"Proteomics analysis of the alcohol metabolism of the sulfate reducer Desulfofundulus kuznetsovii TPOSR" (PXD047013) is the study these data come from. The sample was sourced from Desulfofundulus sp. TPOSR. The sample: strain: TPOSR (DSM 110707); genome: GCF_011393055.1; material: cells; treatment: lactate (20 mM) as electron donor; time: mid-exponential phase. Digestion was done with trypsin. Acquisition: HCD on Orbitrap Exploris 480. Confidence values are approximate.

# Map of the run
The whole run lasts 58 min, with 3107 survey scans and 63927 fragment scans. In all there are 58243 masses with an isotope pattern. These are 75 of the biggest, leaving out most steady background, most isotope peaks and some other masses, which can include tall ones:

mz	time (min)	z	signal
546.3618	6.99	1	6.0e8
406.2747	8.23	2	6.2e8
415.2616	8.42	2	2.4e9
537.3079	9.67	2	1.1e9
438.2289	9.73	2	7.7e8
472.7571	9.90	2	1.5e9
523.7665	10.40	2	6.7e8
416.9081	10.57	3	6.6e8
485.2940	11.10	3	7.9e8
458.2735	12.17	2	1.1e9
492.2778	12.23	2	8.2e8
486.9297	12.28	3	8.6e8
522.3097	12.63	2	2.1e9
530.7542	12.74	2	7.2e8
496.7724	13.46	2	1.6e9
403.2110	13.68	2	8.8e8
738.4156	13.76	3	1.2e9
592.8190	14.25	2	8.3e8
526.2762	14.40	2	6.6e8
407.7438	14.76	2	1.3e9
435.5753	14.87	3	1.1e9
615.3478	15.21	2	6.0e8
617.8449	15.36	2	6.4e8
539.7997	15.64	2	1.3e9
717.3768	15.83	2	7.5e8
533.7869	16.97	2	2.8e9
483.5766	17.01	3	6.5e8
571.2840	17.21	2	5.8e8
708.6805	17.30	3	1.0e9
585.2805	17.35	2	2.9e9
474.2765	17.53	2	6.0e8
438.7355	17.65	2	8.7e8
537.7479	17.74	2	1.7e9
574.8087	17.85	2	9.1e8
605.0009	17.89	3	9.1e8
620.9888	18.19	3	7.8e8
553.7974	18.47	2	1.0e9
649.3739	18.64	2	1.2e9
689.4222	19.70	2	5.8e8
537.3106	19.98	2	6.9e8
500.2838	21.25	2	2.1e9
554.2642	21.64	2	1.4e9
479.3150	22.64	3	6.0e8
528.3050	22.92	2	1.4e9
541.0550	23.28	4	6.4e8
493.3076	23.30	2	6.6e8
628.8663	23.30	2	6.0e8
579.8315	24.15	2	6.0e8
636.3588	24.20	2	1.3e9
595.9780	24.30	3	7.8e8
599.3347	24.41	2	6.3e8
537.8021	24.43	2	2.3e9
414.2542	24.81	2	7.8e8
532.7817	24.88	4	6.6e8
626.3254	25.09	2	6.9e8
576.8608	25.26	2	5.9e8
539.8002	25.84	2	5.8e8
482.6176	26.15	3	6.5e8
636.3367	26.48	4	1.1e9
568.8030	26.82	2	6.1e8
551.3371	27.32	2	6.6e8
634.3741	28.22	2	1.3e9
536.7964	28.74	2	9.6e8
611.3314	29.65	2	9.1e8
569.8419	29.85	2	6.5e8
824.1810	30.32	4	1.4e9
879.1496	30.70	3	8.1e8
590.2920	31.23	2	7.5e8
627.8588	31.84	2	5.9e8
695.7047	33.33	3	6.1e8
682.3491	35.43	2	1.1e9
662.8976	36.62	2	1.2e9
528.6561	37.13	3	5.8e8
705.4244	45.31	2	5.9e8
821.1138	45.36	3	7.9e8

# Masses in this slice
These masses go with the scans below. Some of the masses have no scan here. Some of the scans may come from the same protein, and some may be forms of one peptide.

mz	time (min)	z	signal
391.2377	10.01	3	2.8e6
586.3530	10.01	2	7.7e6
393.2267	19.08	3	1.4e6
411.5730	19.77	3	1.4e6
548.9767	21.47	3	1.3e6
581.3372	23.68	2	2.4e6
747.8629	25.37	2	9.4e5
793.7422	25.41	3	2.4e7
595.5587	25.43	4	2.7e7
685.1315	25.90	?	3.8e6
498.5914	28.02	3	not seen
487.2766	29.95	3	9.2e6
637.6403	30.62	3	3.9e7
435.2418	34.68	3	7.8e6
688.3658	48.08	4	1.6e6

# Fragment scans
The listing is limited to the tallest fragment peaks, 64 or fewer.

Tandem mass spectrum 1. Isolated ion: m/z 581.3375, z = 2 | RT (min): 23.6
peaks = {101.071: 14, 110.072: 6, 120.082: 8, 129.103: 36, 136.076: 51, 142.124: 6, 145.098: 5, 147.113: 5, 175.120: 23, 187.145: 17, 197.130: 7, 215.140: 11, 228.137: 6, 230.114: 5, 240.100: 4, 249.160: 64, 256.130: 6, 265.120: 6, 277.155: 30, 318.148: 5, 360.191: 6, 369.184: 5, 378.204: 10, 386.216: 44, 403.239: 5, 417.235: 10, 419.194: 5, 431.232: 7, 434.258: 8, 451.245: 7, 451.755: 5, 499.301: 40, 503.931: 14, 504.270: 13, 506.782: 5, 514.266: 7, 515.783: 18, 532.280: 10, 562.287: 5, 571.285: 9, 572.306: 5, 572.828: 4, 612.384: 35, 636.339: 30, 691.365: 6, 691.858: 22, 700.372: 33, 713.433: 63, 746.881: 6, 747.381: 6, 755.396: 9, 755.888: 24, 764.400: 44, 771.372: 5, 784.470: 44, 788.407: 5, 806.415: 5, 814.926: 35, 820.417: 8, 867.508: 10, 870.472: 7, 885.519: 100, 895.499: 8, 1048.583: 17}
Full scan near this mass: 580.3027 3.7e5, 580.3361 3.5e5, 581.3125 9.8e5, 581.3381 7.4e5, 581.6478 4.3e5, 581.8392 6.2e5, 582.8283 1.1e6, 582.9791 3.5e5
What each peak is: 175.12 (y1 +R), 386.22 (y3 +PN), 499.30 (y4 +I), 612.38 (y5 +I), 713.43 (y6 +T), 784.47 (y7 +A), 885.52 (y8 +T), 1048.58 (y9 +Y), 277.16 (b2 +IY), 378.20 (b3 +T), 867.51 (y8-H2O), 434.26 (y8-H2O 2+), 360.19 (b3-H2O), 431.23 (b4-H2O), 532.28 (b5-H2O), 249.16 (a2), 572.83 (parent-NH3 2+), 187.15 (int TI-CO), 197.13 (int TI-H2O), 215.14 (int TI), 265.12 (int YT), 136.08 (imm Y)
Candidate peptides:
1. IYTATIIPNR 99%

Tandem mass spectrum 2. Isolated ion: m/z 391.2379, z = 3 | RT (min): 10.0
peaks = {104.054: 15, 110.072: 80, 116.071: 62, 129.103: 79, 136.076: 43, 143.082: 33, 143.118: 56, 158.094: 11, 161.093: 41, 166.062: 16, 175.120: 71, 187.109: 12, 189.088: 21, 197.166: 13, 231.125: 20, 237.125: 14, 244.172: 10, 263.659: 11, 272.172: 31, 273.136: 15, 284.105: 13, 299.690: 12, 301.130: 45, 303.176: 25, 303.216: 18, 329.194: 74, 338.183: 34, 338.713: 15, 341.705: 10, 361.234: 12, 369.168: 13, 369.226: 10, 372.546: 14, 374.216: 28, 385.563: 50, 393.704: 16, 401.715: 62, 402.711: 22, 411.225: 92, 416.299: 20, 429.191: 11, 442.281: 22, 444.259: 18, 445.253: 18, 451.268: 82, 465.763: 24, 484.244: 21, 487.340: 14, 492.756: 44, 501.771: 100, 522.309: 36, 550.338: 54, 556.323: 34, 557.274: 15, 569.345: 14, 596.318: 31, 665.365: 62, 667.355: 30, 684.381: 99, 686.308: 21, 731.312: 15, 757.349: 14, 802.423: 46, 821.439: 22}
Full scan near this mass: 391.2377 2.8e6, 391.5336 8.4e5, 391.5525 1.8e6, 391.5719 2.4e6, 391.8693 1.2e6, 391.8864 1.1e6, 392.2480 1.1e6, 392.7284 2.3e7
What each peak is: 175.12 (y1 +R), 338.18 (y2 +Y), 451.27 (y3 +L), 550.34 (y4 +V), 665.37 (y5 +D), 802.42 (y6 +H), 401.72 (y6 2+), 465.76 (y7 2+ +K), 522.31 (y8 2+ +L), 158.09 (y1-NH3), 303.18 (b5-NH3 2+), 385.56 (parent-NH3 3+), 110.07 (imm H), 136.08 (imm Y)
Candidate peptides:
1. KLKHDVLYR 99%
Likely co-fragmented peptide: STYHQNLGPR, charge 3, m/z 391.53; its peaks: 189.09 (b2), 272.17 (y2), 329.19 (y3), 442.28 (y4), 556.32 (y5), 684.38 (y6), 731.31 (b6), 821.44 (y7)

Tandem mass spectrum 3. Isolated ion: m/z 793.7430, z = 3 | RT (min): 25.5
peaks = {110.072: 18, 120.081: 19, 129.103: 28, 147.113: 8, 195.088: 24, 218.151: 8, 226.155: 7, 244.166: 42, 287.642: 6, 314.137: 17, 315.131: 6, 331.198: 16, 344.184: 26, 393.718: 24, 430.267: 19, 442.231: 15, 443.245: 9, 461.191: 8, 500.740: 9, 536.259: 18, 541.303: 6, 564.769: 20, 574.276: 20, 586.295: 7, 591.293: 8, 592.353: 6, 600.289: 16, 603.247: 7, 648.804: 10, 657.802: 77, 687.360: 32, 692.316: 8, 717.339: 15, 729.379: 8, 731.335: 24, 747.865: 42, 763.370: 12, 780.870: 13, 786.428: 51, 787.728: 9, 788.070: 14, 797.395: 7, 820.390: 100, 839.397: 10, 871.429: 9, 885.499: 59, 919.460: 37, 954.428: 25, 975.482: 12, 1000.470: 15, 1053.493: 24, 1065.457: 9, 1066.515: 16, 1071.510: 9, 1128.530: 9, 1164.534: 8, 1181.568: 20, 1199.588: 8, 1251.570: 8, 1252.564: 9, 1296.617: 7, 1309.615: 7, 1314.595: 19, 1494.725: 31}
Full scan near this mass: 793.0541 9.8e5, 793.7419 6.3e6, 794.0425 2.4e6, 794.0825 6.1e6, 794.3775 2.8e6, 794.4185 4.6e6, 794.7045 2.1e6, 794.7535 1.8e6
What each peak is: 147.11 (y1 +K), 244.17 (y2 +P), 331.20 (y3 +S), 430.27 (y4 +V), 839.40 (y7 +YMD), 954.43 (y8 +D), 1053.49 (y9 +V), 591.29 (y10 2+ +K), 1296.62 (y11 +D), 648.80 (y11 2+), 1494.73 (y13 +PT), 747.87 (y13 2+), 797.40 (y14 2+ +V), 195.09 (b2 +HG), 461.19 (b4 +HE), 574.28 (b5 +I), 287.64 (b5 2+), 687.36 (b6 +L), 344.18 (b6 2+), 786.43 (b7 +V), 393.72 (b7 2+), 885.50 (b8 +V), 975.48 (b17 2+), 129.10 (y1-H2O), 226.16 (y2-H2O), 314.14 (b3-H2O), 787.73 (parent-H2O 3+), 788.07 (parent-NH3 3+), 442.23 (int PTDK), 541.30 (int PTDKV), 110.07 (imm H)
Candidate peptides:
1. HGHEILVVPTDKVDYMDVSPK 99%
Likely co-fragmented peptide: GEKAREAEEAGADFVGAEDMVAK, charge 3, m/z 794.04; its peaks: 218.15 (y2), 763.37 (y7), 820.39 (y8), 871.43 (b8), 919.46 (y9), 1000.47 (b9), 1071.51 (b10), 1128.53 (b11), 1309.62 (y13), 1314.60 (b13)

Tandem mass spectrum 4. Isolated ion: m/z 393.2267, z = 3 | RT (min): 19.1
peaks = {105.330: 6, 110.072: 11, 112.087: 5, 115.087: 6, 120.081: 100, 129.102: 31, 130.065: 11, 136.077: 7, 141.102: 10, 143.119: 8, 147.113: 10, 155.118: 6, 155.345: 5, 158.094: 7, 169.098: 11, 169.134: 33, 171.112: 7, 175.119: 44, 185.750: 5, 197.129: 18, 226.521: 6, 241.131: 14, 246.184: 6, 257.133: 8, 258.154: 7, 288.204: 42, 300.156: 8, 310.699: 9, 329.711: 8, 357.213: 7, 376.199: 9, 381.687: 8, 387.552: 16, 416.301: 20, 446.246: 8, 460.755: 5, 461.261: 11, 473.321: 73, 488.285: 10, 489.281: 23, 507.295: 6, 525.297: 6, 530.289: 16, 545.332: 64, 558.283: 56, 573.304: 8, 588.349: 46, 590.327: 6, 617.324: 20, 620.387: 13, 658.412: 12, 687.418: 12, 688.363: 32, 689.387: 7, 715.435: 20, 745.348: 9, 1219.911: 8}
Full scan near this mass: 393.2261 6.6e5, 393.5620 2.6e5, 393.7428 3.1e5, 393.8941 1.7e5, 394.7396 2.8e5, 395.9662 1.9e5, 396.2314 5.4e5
What each peak is: 175.12 (y1 +R), 288.20 (y2 +L), 416.30 (y3 +K), 473.32 (y4 +G), 620.39 (y5 +F), 310.70 (y5 2+), 460.76 (y7 2+ +WN), 258.15 (b2 +TR), 558.28 (b4 +WN), 381.69 (b6 2+ +FG), 158.09 (y1-NH3), 530.29 (y8-NH3 2+), 241.13 (b2-NH3), 745.35 (b6-NH3), 387.55 (parent-NH3 3+), 112.09 (imm R-NH3), 120.08 (imm F)
Candidate peptides:
1. TRWNFGKLR 99%

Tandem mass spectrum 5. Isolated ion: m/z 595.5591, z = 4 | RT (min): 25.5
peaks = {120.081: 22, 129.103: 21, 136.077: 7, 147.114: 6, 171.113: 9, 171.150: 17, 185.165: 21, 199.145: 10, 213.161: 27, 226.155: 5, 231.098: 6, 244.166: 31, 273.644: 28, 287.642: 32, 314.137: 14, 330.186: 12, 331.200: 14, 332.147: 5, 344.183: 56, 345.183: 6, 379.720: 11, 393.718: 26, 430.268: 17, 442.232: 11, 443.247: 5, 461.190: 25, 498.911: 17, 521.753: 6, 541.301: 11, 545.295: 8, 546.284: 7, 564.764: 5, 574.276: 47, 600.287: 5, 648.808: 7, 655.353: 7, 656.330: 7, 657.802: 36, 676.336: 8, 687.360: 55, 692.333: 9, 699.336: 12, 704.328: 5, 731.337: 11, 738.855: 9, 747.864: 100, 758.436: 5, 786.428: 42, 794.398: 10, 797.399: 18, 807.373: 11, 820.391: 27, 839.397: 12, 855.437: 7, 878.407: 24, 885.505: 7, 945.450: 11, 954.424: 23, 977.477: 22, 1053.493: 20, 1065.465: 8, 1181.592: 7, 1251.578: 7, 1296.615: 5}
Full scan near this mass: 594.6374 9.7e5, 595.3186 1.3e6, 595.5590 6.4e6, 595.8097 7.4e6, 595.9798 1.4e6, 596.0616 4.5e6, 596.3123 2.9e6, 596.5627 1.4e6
The same neutral mass as scan 3, at another charge and at about the same time. The peaks in common include that scan's y4, y7, y8, y9, y11, y11 2+, y13 2+ and y14 2+.
What each peak is: 147.11 (y1 +K), 244.17 (y2 +P), 331.20 (y3 +S), 430.27 (y4 +V), 545.30 (y5 +D), 676.34 (y6 +M), 839.40 (y7 +Y), 954.42 (y8 +D), 1053.49 (y9 +V), 1181.59 (y10 +K), 1296.62 (y11 +D), 648.81 (y11 2+), 699.34 (y12 2+ +T), 747.86 (y13 2+ +P), 498.91 (y13 3+), 797.40 (y14 2+ +V), 332.15 (b3 +HGH), 461.19 (b4 +E), 231.10 (b4 2+), 574.28 (b5 +I), 287.64 (b5 2+), 687.36 (b6 +L), 344.18 (b6 2+), 786.43 (b7 +V), 393.72 (b7 2+), 885.51 (b8 +V), 443.25 (b8 2+), 129.10 (y1-H2O), 226.16 (y2-H2O), 738.86 (y13-H2O 2+), 314.14 (b3-H2O), 655.35 (b12-NH3 2+), 758.44 (a7), 171.15 (int VV-CO), 185.17 (int LV-CO), 199.15 (int VV), 213.16 (int LV), 442.23 (int PTDK), 541.30 (int PTDKV), 656.33 (int PTDKVD), 136.08 (imm Y)
Candidate peptides:
1. HGHEILVVPTDKVDYMDVSPK 99%

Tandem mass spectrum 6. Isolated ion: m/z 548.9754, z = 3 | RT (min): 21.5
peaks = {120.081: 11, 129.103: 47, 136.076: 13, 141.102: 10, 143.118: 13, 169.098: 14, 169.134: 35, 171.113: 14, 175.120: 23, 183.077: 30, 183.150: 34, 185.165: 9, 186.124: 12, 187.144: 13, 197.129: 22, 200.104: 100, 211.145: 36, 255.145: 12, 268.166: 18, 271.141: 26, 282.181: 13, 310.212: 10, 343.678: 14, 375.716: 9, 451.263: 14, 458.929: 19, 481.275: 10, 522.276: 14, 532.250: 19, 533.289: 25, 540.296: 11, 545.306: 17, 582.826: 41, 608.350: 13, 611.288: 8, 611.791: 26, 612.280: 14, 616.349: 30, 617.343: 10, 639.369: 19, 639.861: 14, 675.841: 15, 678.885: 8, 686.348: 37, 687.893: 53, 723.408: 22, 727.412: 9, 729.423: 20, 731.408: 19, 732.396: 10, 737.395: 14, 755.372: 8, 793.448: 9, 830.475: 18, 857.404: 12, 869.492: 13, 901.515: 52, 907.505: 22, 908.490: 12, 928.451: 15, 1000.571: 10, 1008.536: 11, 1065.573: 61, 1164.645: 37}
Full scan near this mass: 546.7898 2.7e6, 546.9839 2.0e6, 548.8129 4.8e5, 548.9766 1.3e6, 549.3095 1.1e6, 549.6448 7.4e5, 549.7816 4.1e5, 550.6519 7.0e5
What each peak is: 175.12 (y1 +R), 608.35 (y5), 737.40 (y6 +E), 907.51 (y8 +GI), 1065.57 (y10 +GT), 533.29 (y10 2+), 1164.65 (y11 +V), 582.83 (y11 2+), 639.37 (y12 2+ +L), 687.89 (y13 2+ +P), 458.93 (y13 3+), 723.41 (y14 2+ +A), 200.10 (b2 +AQ), 271.14 (b3 +A), 481.28 (b5 +PL), 678.89 (y13-H2O 2+), 183.08 (b2-NH3), 282.18 (int APL), 310.21 (int PLV), 136.08 (imm Y)
Candidate peptides:
1. AQAPLVGTGIEYKAAR 50%
2. AQAPLVGTGLEYKAAR 50%
Mass alone cannot separate the I and L versions.

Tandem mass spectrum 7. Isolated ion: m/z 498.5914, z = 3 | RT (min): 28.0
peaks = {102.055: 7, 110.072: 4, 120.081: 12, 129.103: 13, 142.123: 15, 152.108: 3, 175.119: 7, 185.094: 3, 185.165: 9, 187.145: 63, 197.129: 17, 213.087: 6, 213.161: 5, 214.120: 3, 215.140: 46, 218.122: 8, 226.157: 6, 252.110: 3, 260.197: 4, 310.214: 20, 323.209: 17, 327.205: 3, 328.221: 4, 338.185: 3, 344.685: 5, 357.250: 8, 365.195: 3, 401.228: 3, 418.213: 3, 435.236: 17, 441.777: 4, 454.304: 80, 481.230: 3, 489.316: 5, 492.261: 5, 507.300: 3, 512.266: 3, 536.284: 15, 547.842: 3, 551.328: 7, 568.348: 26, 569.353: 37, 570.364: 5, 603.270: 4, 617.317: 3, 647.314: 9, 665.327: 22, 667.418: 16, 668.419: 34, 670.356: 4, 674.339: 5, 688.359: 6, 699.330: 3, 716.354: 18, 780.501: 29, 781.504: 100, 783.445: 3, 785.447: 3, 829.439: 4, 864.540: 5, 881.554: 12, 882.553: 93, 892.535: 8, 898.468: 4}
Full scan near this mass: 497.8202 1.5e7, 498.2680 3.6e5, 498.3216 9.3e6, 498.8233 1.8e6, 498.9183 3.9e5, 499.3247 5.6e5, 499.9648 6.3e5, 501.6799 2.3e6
What each peak is: 175.12 (y1 +R), 338.19 (y2 +Y), 435.24 (y3 +P), 218.12 (y3 2+), 536.28 (y4 +T), 665.33 (y5 +E), 365.20 (b3 +INH), 512.27 (b4 +F), 716.35 (b6 +GF), 829.44 (b7 +I), 418.21 (y3-NH3), 647.31 (y5-H2O), 699.33 (b6-NH3), 688.36 (a6), 102.06 (imm E), 110.07 (imm H), 120.08 (imm F)
Candidate peptides:
1. INHFGFIETPYR 90%

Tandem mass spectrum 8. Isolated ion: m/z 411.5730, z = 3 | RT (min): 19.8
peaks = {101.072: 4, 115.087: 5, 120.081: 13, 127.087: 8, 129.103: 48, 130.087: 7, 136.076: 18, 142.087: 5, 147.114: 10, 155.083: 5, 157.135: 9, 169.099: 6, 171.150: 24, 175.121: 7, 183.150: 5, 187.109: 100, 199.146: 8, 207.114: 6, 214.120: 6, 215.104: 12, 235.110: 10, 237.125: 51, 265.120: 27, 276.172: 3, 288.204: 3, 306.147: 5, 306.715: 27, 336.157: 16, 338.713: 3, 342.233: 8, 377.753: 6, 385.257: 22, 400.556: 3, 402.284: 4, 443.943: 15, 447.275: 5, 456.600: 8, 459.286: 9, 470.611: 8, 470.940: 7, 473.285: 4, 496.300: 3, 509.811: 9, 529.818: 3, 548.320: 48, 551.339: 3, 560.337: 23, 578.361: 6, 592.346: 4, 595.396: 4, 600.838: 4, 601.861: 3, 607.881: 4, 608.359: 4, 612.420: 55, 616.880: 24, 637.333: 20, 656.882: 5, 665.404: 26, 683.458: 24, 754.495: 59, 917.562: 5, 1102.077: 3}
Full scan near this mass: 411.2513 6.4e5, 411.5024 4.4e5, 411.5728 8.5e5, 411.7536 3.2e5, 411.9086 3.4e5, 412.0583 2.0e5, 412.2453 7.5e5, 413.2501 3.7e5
What each peak is: 147.11 (y1 +K), 402.28 (y3 +RV), 612.42 (y5 +PL), 306.72 (y5 2+), 683.46 (y6 +A), 342.23 (y6 2+), 754.50 (y7 +A), 377.75 (y7 2+), 917.56 (y8 +Y), 459.29 (y8 2+), 509.81 (y9 2+ +T), 215.10 (b2 +DV), 129.10 (y1-H2O), 130.09 (y1-NH3), 385.26 (y3-NH3), 595.40 (y5-NH3), 187.11 (a2), 169.10 (int AP), 207.11 (int YA-CO), 235.11 (int YA), 237.13 (int TY-CO), 265.12 (int TY), 306.15 (int YAA), 336.16 (int TYA), 136.08 (imm Y)
Candidate peptides:
1. DVTYAAPLRVK 99%

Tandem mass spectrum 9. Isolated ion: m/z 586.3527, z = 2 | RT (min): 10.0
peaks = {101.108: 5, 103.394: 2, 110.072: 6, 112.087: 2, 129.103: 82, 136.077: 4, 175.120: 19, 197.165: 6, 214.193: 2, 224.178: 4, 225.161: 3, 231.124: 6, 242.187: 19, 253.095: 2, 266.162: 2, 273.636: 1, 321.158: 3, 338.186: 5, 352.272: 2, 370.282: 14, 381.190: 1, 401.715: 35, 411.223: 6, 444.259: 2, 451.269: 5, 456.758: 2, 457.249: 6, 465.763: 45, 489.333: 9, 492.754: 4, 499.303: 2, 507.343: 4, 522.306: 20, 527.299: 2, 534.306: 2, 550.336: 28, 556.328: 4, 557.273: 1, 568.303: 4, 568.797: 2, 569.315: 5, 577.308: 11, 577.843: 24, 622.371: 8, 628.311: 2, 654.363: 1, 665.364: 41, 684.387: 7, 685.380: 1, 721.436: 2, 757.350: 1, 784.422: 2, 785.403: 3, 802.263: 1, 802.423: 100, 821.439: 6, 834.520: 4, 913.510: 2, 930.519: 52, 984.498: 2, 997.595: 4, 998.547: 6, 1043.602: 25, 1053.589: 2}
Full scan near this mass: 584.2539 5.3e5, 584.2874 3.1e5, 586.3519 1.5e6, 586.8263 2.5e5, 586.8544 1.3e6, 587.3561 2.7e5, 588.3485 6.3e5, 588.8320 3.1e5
Same neutral mass as scan 2, at another charge and at about the same time. Recurring here: scan 2's y2, y3, y4, y5, y6, y6 2+, y7 2+ and y8 2+.
What each peak is: 175.12 (y1 +R), 338.19 (y2 +Y), 451.27 (y3 +L), 550.34 (y4 +V), 665.36 (y5 +D), 802.42 (y6 +H), 401.72 (y6 2+), 930.52 (y7 +K), 465.76 (y7 2+), 1043.60 (y8 +L), 522.31 (y8 2+), 242.19 (b2 +KL), 370.28 (b3 +K), 507.34 (b4 +H), 622.37 (b5 +D), 721.44 (b6 +V), 834.52 (b7 +L), 997.60 (b8 +Y), 321.16 (y2-NH3), 785.40 (y6-NH3), 456.76 (y7-H2O 2+), 457.25 (y7-NH3 2+), 224.18 (b2-H2O), 225.16 (b2-NH3), 352.27 (b3-H2O), 489.33 (b4-H2O), 101.11 (a1), 214.19 (a2), 577.84 (parent-NH3 2+), 253.10 (int HD), 266.16 (int KH), 381.19 (int KHD), 110.07 (imm H), 112.09 (imm R-NH3), 136.08 (imm Y)
Candidate peptides:
1. KLKHDVLYR 99%

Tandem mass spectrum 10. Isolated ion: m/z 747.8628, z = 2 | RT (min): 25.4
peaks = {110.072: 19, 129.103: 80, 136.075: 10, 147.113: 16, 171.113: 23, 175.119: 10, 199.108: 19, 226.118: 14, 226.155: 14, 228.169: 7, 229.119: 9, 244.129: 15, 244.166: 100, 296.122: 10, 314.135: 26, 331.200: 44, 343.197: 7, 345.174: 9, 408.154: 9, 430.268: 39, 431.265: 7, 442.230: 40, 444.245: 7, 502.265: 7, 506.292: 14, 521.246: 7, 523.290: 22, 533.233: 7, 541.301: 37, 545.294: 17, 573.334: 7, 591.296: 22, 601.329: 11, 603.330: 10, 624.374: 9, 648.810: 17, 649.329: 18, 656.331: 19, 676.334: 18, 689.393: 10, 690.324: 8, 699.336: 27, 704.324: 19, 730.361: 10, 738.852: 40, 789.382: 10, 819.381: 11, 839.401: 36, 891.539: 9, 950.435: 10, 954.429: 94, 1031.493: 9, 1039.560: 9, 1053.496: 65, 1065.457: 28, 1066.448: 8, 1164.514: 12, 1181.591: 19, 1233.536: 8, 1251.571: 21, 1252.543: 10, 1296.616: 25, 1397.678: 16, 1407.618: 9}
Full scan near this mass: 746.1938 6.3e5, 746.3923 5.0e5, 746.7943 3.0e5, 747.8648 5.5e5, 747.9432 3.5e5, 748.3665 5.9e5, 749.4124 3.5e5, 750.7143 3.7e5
Relative to scan 3, the neutral mass is about 884.50 Da lighter. The peaks in common include scan 3's y3, y4, y7, y8, y9, y10 2+, y11 and y11 2+. Moved by the same mass, divided by the ion's charge: that scan's b17 2+ to 533.23 (b9 2+ here).
What each peak is: 147.11 (y1 +K), 244.17 (y2 +P), 331.20 (y3 +S), 430.27 (y4 +V), 545.29 (y5 +D), 676.33 (y6 +M), 839.40 (y7 +Y), 954.43 (y8 +D), 1053.50 (y9 +V), 1181.59 (y10 +K), 591.30 (y10 2+), 1296.62 (y11 +D), 648.81 (y11 2+), 1397.68 (y12 +T), 699.34 (y12 2+), 199.11 (b2 +PT), 314.14 (b3 +D), 442.23 (b4 +K), 541.30 (b5 +V), 656.33 (b6 +D), 819.38 (b7 +Y), 950.44 (b8 +M), 1065.46 (b9 +D), 533.23 (b9 2+), 1164.51 (b10 +V), 1251.57 (b11 +S), 129.10 (y1-H2O), 226.16 (y2-H2O), 690.32 (y12-H2O 2+), 296.12 (b3-H2O), 523.29 (b5-H2O), 1233.54 (b11-H2O), 171.11 (a2), 738.85 (parent-H2O 2+), 244.13 (int DK), 343.20 (int DKV), 444.25 (int TDKV), 136.08 (imm Y)
Candidate peptides:
1. PTDKVDYMDVSPK 99%

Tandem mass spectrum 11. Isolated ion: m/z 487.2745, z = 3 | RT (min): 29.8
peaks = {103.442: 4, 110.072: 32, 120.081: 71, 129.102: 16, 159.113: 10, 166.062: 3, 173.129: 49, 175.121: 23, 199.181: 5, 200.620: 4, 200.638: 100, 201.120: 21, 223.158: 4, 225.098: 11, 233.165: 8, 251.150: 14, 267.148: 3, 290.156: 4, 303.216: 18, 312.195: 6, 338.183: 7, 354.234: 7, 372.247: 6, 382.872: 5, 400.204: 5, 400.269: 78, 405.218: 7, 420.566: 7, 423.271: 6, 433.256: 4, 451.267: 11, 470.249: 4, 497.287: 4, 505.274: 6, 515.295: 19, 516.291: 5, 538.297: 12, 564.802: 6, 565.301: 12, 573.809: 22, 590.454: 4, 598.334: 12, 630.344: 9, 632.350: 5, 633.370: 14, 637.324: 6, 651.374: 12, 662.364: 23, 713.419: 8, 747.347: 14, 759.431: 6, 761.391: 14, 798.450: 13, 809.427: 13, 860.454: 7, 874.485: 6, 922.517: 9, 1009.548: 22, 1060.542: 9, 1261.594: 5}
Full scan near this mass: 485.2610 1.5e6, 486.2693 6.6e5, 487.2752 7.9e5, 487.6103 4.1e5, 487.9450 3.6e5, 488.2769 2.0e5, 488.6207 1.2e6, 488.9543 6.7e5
What each peak is: 175.12 (y1 +R), 303.22 (y2 +K), 400.27 (y3 +P), 200.64 (y3 2+), 515.30 (y4 +D), 662.36 (y5 +F), 809.43 (y6 +F), 405.22 (y6 2+), 922.52 (y7 +L), 1009.55 (y8 +S), 505.27 (y8 2+), 573.81 (y9 2+ +H), 382.87 (y9 3+), 630.34 (y10 2+ +L), 420.57 (y10 3+), 201.12 (b2 +SL), 451.27 (b4 +LH), 538.30 (b5 +S), 651.37 (b6 +L), 798.45 (b7 +F), 1060.54 (b9 +FD), 497.29 (y4-H2O), 564.80 (y9-H2O 2+), 565.30 (y9-NH3 2+), 433.26 (b4-H2O), 633.37 (b6-H2O), 173.13 (a2), 423.27 (a4), 225.10 (int HS), 251.15 (int LH), 338.18 (int LHS), 110.07 (imm H), 120.08 (imm F)
Candidate peptides:
1. SLLHSLFFDPKR 99%

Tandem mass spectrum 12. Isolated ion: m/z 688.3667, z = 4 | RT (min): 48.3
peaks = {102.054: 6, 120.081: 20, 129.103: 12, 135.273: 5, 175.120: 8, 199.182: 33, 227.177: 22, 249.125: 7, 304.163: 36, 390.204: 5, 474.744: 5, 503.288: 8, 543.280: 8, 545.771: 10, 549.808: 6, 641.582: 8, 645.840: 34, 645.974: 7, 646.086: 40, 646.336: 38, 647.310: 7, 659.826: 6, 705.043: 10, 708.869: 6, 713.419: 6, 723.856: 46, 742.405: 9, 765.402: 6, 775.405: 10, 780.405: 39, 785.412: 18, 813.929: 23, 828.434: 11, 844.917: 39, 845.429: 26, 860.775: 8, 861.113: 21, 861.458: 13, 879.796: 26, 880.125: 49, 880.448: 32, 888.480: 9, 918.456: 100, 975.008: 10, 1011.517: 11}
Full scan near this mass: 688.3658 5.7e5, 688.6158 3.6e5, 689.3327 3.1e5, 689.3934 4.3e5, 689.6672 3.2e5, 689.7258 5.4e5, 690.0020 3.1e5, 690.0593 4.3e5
What each peak is: 175.12 (y1 +R), 304.16 (y2 +E), 647.31 (y5 +DLD), 775.41 (y6 +K), 888.48 (y7 +L), 765.40 (y13 2+), 813.93 (y14 2+ +P), 742.41 (y19 3+), 785.41 (y20 3+ +E), 828.43 (y21 3+ +E), 860.78 (y22 3+ +P), 645.84 (y22 4+), 879.80 (y23 3+ +G), 1011.52 (b9), 861.46 (y15-H2O 2+), 659.83 (b12-NH3 2+), 708.87 (b13-H2O 2+), 646.09 (y22 4+ isotope), 646.34 (y22 4+ 2nd isotope), 861.11 (y22 3+ isotope), 880.13 (y23 3+ isotope)
Candidate peptides:
1. LGPEEITRDIPNVGEEILKDLDER 99%

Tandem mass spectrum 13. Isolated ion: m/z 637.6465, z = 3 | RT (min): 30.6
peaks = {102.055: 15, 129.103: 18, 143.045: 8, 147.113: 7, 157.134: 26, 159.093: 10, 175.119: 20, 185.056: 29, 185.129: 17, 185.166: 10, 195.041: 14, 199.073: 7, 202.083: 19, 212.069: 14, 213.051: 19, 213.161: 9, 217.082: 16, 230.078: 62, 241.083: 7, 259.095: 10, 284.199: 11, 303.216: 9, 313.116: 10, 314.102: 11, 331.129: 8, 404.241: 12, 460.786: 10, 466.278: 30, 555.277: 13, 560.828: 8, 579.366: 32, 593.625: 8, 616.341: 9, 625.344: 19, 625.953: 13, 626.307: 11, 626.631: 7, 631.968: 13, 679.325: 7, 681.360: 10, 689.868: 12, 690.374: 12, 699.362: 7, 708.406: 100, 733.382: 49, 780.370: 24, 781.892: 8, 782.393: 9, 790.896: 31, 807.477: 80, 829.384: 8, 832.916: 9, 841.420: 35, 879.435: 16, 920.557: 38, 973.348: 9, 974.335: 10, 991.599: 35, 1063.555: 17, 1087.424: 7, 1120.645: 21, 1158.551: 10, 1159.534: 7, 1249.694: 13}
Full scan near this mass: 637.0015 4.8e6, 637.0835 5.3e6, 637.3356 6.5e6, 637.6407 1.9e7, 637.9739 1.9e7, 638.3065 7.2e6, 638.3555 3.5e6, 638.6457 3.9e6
What each peak is: 175.12 (y1 +R), 303.22 (y2 +K), 466.28 (y3 +Y), 579.37 (y4 +I), 708.41 (y5 +E), 807.48 (y6 +V), 404.24 (y6 2+), 920.56 (y7 +L), 460.79 (y7 2+), 991.60 (y8 +A), 1120.65 (y9 +E), 560.83 (y9 2+), 1249.69 (y10 +E), 625.34 (y10 2+), 689.87 (y11 2+ +E), 733.38 (y12 2+ +S), 790.90 (y13 2+ +D), 841.42 (y14 2+ +T), 230.08 (b2 +DN), 331.13 (b3 +T), 616.34 (y10-H2O 2+), 681.36 (y11-NH3 2+), 781.89 (y13-H2O 2+), 782.39 (y13-NH3 2+), 832.92 (y14-NH3 2+), 212.07 (b2-H2O), 213.05 (b2-NH3), 313.12 (b3-H2O), 314.10 (b3-NH3), 973.35 (b9-H2O), 974.34 (b9-NH3), 1087.42 (b10-NH3), 202.08 (a2), 631.97 (parent-NH3 3+), 157.13 (int AL-CO), 185.13 (int AL), 185.17 (int LV-CO), 199.07 (int TD-H2O), 213.16 (int LV), 217.08 (int TD), 241.08 (int EE-H2O), 259.10 (int EE), 284.20 (int ALV), 102.06 (imm E), 690.37 (y11 2+ isotope)
Candidate peptides:
1. DNTDSEEEALVEIYKR 90%

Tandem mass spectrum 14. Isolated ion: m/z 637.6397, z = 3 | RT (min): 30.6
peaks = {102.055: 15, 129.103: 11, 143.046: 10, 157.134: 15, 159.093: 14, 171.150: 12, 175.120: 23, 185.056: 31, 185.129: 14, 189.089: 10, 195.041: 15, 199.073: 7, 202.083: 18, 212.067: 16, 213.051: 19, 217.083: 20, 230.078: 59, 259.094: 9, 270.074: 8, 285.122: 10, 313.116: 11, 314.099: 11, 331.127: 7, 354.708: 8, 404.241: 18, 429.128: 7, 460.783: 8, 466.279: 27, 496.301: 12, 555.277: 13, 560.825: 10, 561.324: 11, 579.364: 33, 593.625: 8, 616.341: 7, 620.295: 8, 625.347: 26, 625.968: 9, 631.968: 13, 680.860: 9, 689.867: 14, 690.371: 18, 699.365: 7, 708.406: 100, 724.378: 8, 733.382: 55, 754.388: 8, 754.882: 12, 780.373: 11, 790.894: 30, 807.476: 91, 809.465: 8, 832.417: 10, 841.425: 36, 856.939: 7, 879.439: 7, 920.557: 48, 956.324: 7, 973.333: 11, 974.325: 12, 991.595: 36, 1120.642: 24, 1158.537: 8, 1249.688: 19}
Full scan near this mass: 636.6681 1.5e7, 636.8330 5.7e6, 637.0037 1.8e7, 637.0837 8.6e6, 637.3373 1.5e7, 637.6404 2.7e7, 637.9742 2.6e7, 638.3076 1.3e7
The same precursor as scan 13 and at about the same time. The peaks in common include that scan's y9, y9 2+, y10, y10 2+, y11 2+, y12 2+, y13 2+ and y14 2+.
What each peak is: 175.12 (y1 +R), 466.28 (y3 +YK), 579.36 (y4 +I), 708.41 (y5 +E), 354.71 (y5 2+), 807.48 (y6 +V), 404.24 (y6 2+), 920.56 (y7 +L), 460.78 (y7 2+), 991.60 (y8 +A), 496.30 (y8 2+), 1120.64 (y9 +E), 560.83 (y9 2+), 1249.69 (y10 +E), 625.35 (y10 2+), 689.87 (y11 2+ +E), 733.38 (y12 2+ +S), 790.89 (y13 2+ +D), 841.43 (y14 2+ +T), 230.08 (b2 +DN), 331.13 (b3 +T), 616.34 (y10-H2O 2+), 680.86 (y11-H2O 2+), 724.38 (y12-H2O 2+), 832.42 (y14-H2O 2+), 212.07 (b2-H2O), 213.05 (b2-NH3), 313.12 (b3-H2O), 314.10 (b3-NH3), 429.13 (b4-NH3), 973.33 (b9-H2O), 974.33 (b9-NH3), 202.08 (a2), 631.97 (parent-NH3 3+), 157.13 (int AL-CO), 185.13 (int AL), 189.09 (int TD-CO), 199.07 (int TD-H2O), 217.08 (int TD), 259.09 (int EE), 102.06 (imm E), 561.32 (y9 2+ isotope), 690.37 (y11 2+ isotope)
Candidate peptides:
1. DNTDSEEEALVEIYKR 99%

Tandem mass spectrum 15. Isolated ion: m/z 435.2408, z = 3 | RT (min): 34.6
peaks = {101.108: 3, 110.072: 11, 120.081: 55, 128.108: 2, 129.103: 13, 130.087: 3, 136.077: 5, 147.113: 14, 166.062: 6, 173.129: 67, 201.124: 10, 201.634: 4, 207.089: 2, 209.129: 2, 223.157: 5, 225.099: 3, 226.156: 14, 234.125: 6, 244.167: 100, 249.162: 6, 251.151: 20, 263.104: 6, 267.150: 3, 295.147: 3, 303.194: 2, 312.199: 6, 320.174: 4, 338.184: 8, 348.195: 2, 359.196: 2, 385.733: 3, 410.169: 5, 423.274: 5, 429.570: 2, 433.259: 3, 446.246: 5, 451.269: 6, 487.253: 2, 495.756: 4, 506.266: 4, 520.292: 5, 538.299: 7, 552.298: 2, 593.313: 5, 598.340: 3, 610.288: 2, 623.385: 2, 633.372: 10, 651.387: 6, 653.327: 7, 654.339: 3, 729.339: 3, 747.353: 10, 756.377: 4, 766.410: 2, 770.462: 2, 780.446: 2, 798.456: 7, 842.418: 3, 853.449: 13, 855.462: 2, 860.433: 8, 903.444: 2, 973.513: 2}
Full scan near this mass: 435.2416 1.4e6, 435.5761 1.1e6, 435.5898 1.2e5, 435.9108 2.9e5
Relative to scan 11, this peptide measures about 156.10 Da lighter. Recurring here: scan 11's b2, b4, b5, b6 and b7. Moved by the same mass: that scan's y2 to 147.11 (y1 here), y3 to 244.17 (y2 here), y4 to 359.20 (y3 here), y5 to 506.27 (y4 here), y6 to 653.33 (y5 here).
What each peak is: 147.11 (y1 +K), 244.17 (y2 +P), 359.20 (y3 +D), 506.27 (y4 +F), 653.33 (y5 +F), 766.41 (y6 +L), 853.45 (y7 +S), 495.76 (y8 2+ +H), 552.30 (y9 2+ +L), 201.12 (b2 +SL), 451.27 (b4 +LH), 538.30 (b5 +S), 651.39 (b6 +L), 798.46 (b7 +F), 129.10 (y1-H2O), 130.09 (y1-NH3), 226.16 (y2-H2O), 433.26 (b4-H2O), 520.29 (b5-H2O), 633.37 (b6-H2O), 780.45 (b7-H2O), 173.13 (a2), 423.27 (a4), 770.46 (a7), 429.57 (parent-NH3 3+), 207.09 (int HS-H2O), 223.16 (int LH-CO), 225.10 (int HS), 251.15 (int LH), 263.10 (int FD), 267.15 (int FF-CO), 295.15 (int FF), 320.17 (int LHS-H2O), 338.18 (int LHS), 348.20 (int SLF), 101.11 (imm K), 110.07 (imm H), 120.08 (imm F)
Candidate peptides:
1. SLLHSLFFDPK 99%

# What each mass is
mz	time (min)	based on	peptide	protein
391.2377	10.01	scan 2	KLKHDVLYR	rpoB
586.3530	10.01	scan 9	KLKHDVLYR	rpoB
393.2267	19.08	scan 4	TRWNFGKLR	rpoB
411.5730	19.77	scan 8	DVTYAAPLRVK	rpoB
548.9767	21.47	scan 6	AQAPLVGTGIEYKAAR (I or L uncertain)	rpoB
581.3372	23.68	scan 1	IYTATIIPNR	rpoB
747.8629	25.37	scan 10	PTDKVDYMDVSPK	rpoB
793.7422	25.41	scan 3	HGHEILVVPTDKVDYMDVSPK	rpoB
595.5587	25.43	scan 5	HGHEILVVPTDKVDYMDVSPK	rpoB
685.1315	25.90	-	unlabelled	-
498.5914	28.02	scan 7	INHFGFIETPYR	rpoB
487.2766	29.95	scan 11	SLLHSLFFDPKR	rpoB
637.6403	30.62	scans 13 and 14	DNTDSEEEALVEIYKR	rpoB
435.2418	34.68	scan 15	SLLHSLFFDPK	rpoB
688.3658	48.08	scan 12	LGPEEITRDIPNVGEEILKDLDER	rpoB

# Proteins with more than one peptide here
- Scans 1, 2, 3, 4, 5, 6, 7, 8, 9, 10, 11, 12, 13, 14 and 15: 12 peptides of DNA-directed RNA polymerase subunit beta (rpoB, A0A1M6LZP6, Desulfofundulus thermosubterraneus). These scans cover residues 10-18, 82-92, 154-163, 221-236, 250-261, 275-283, 473-484, 532-552, 589-604 and 732-755 of its 1151 residues.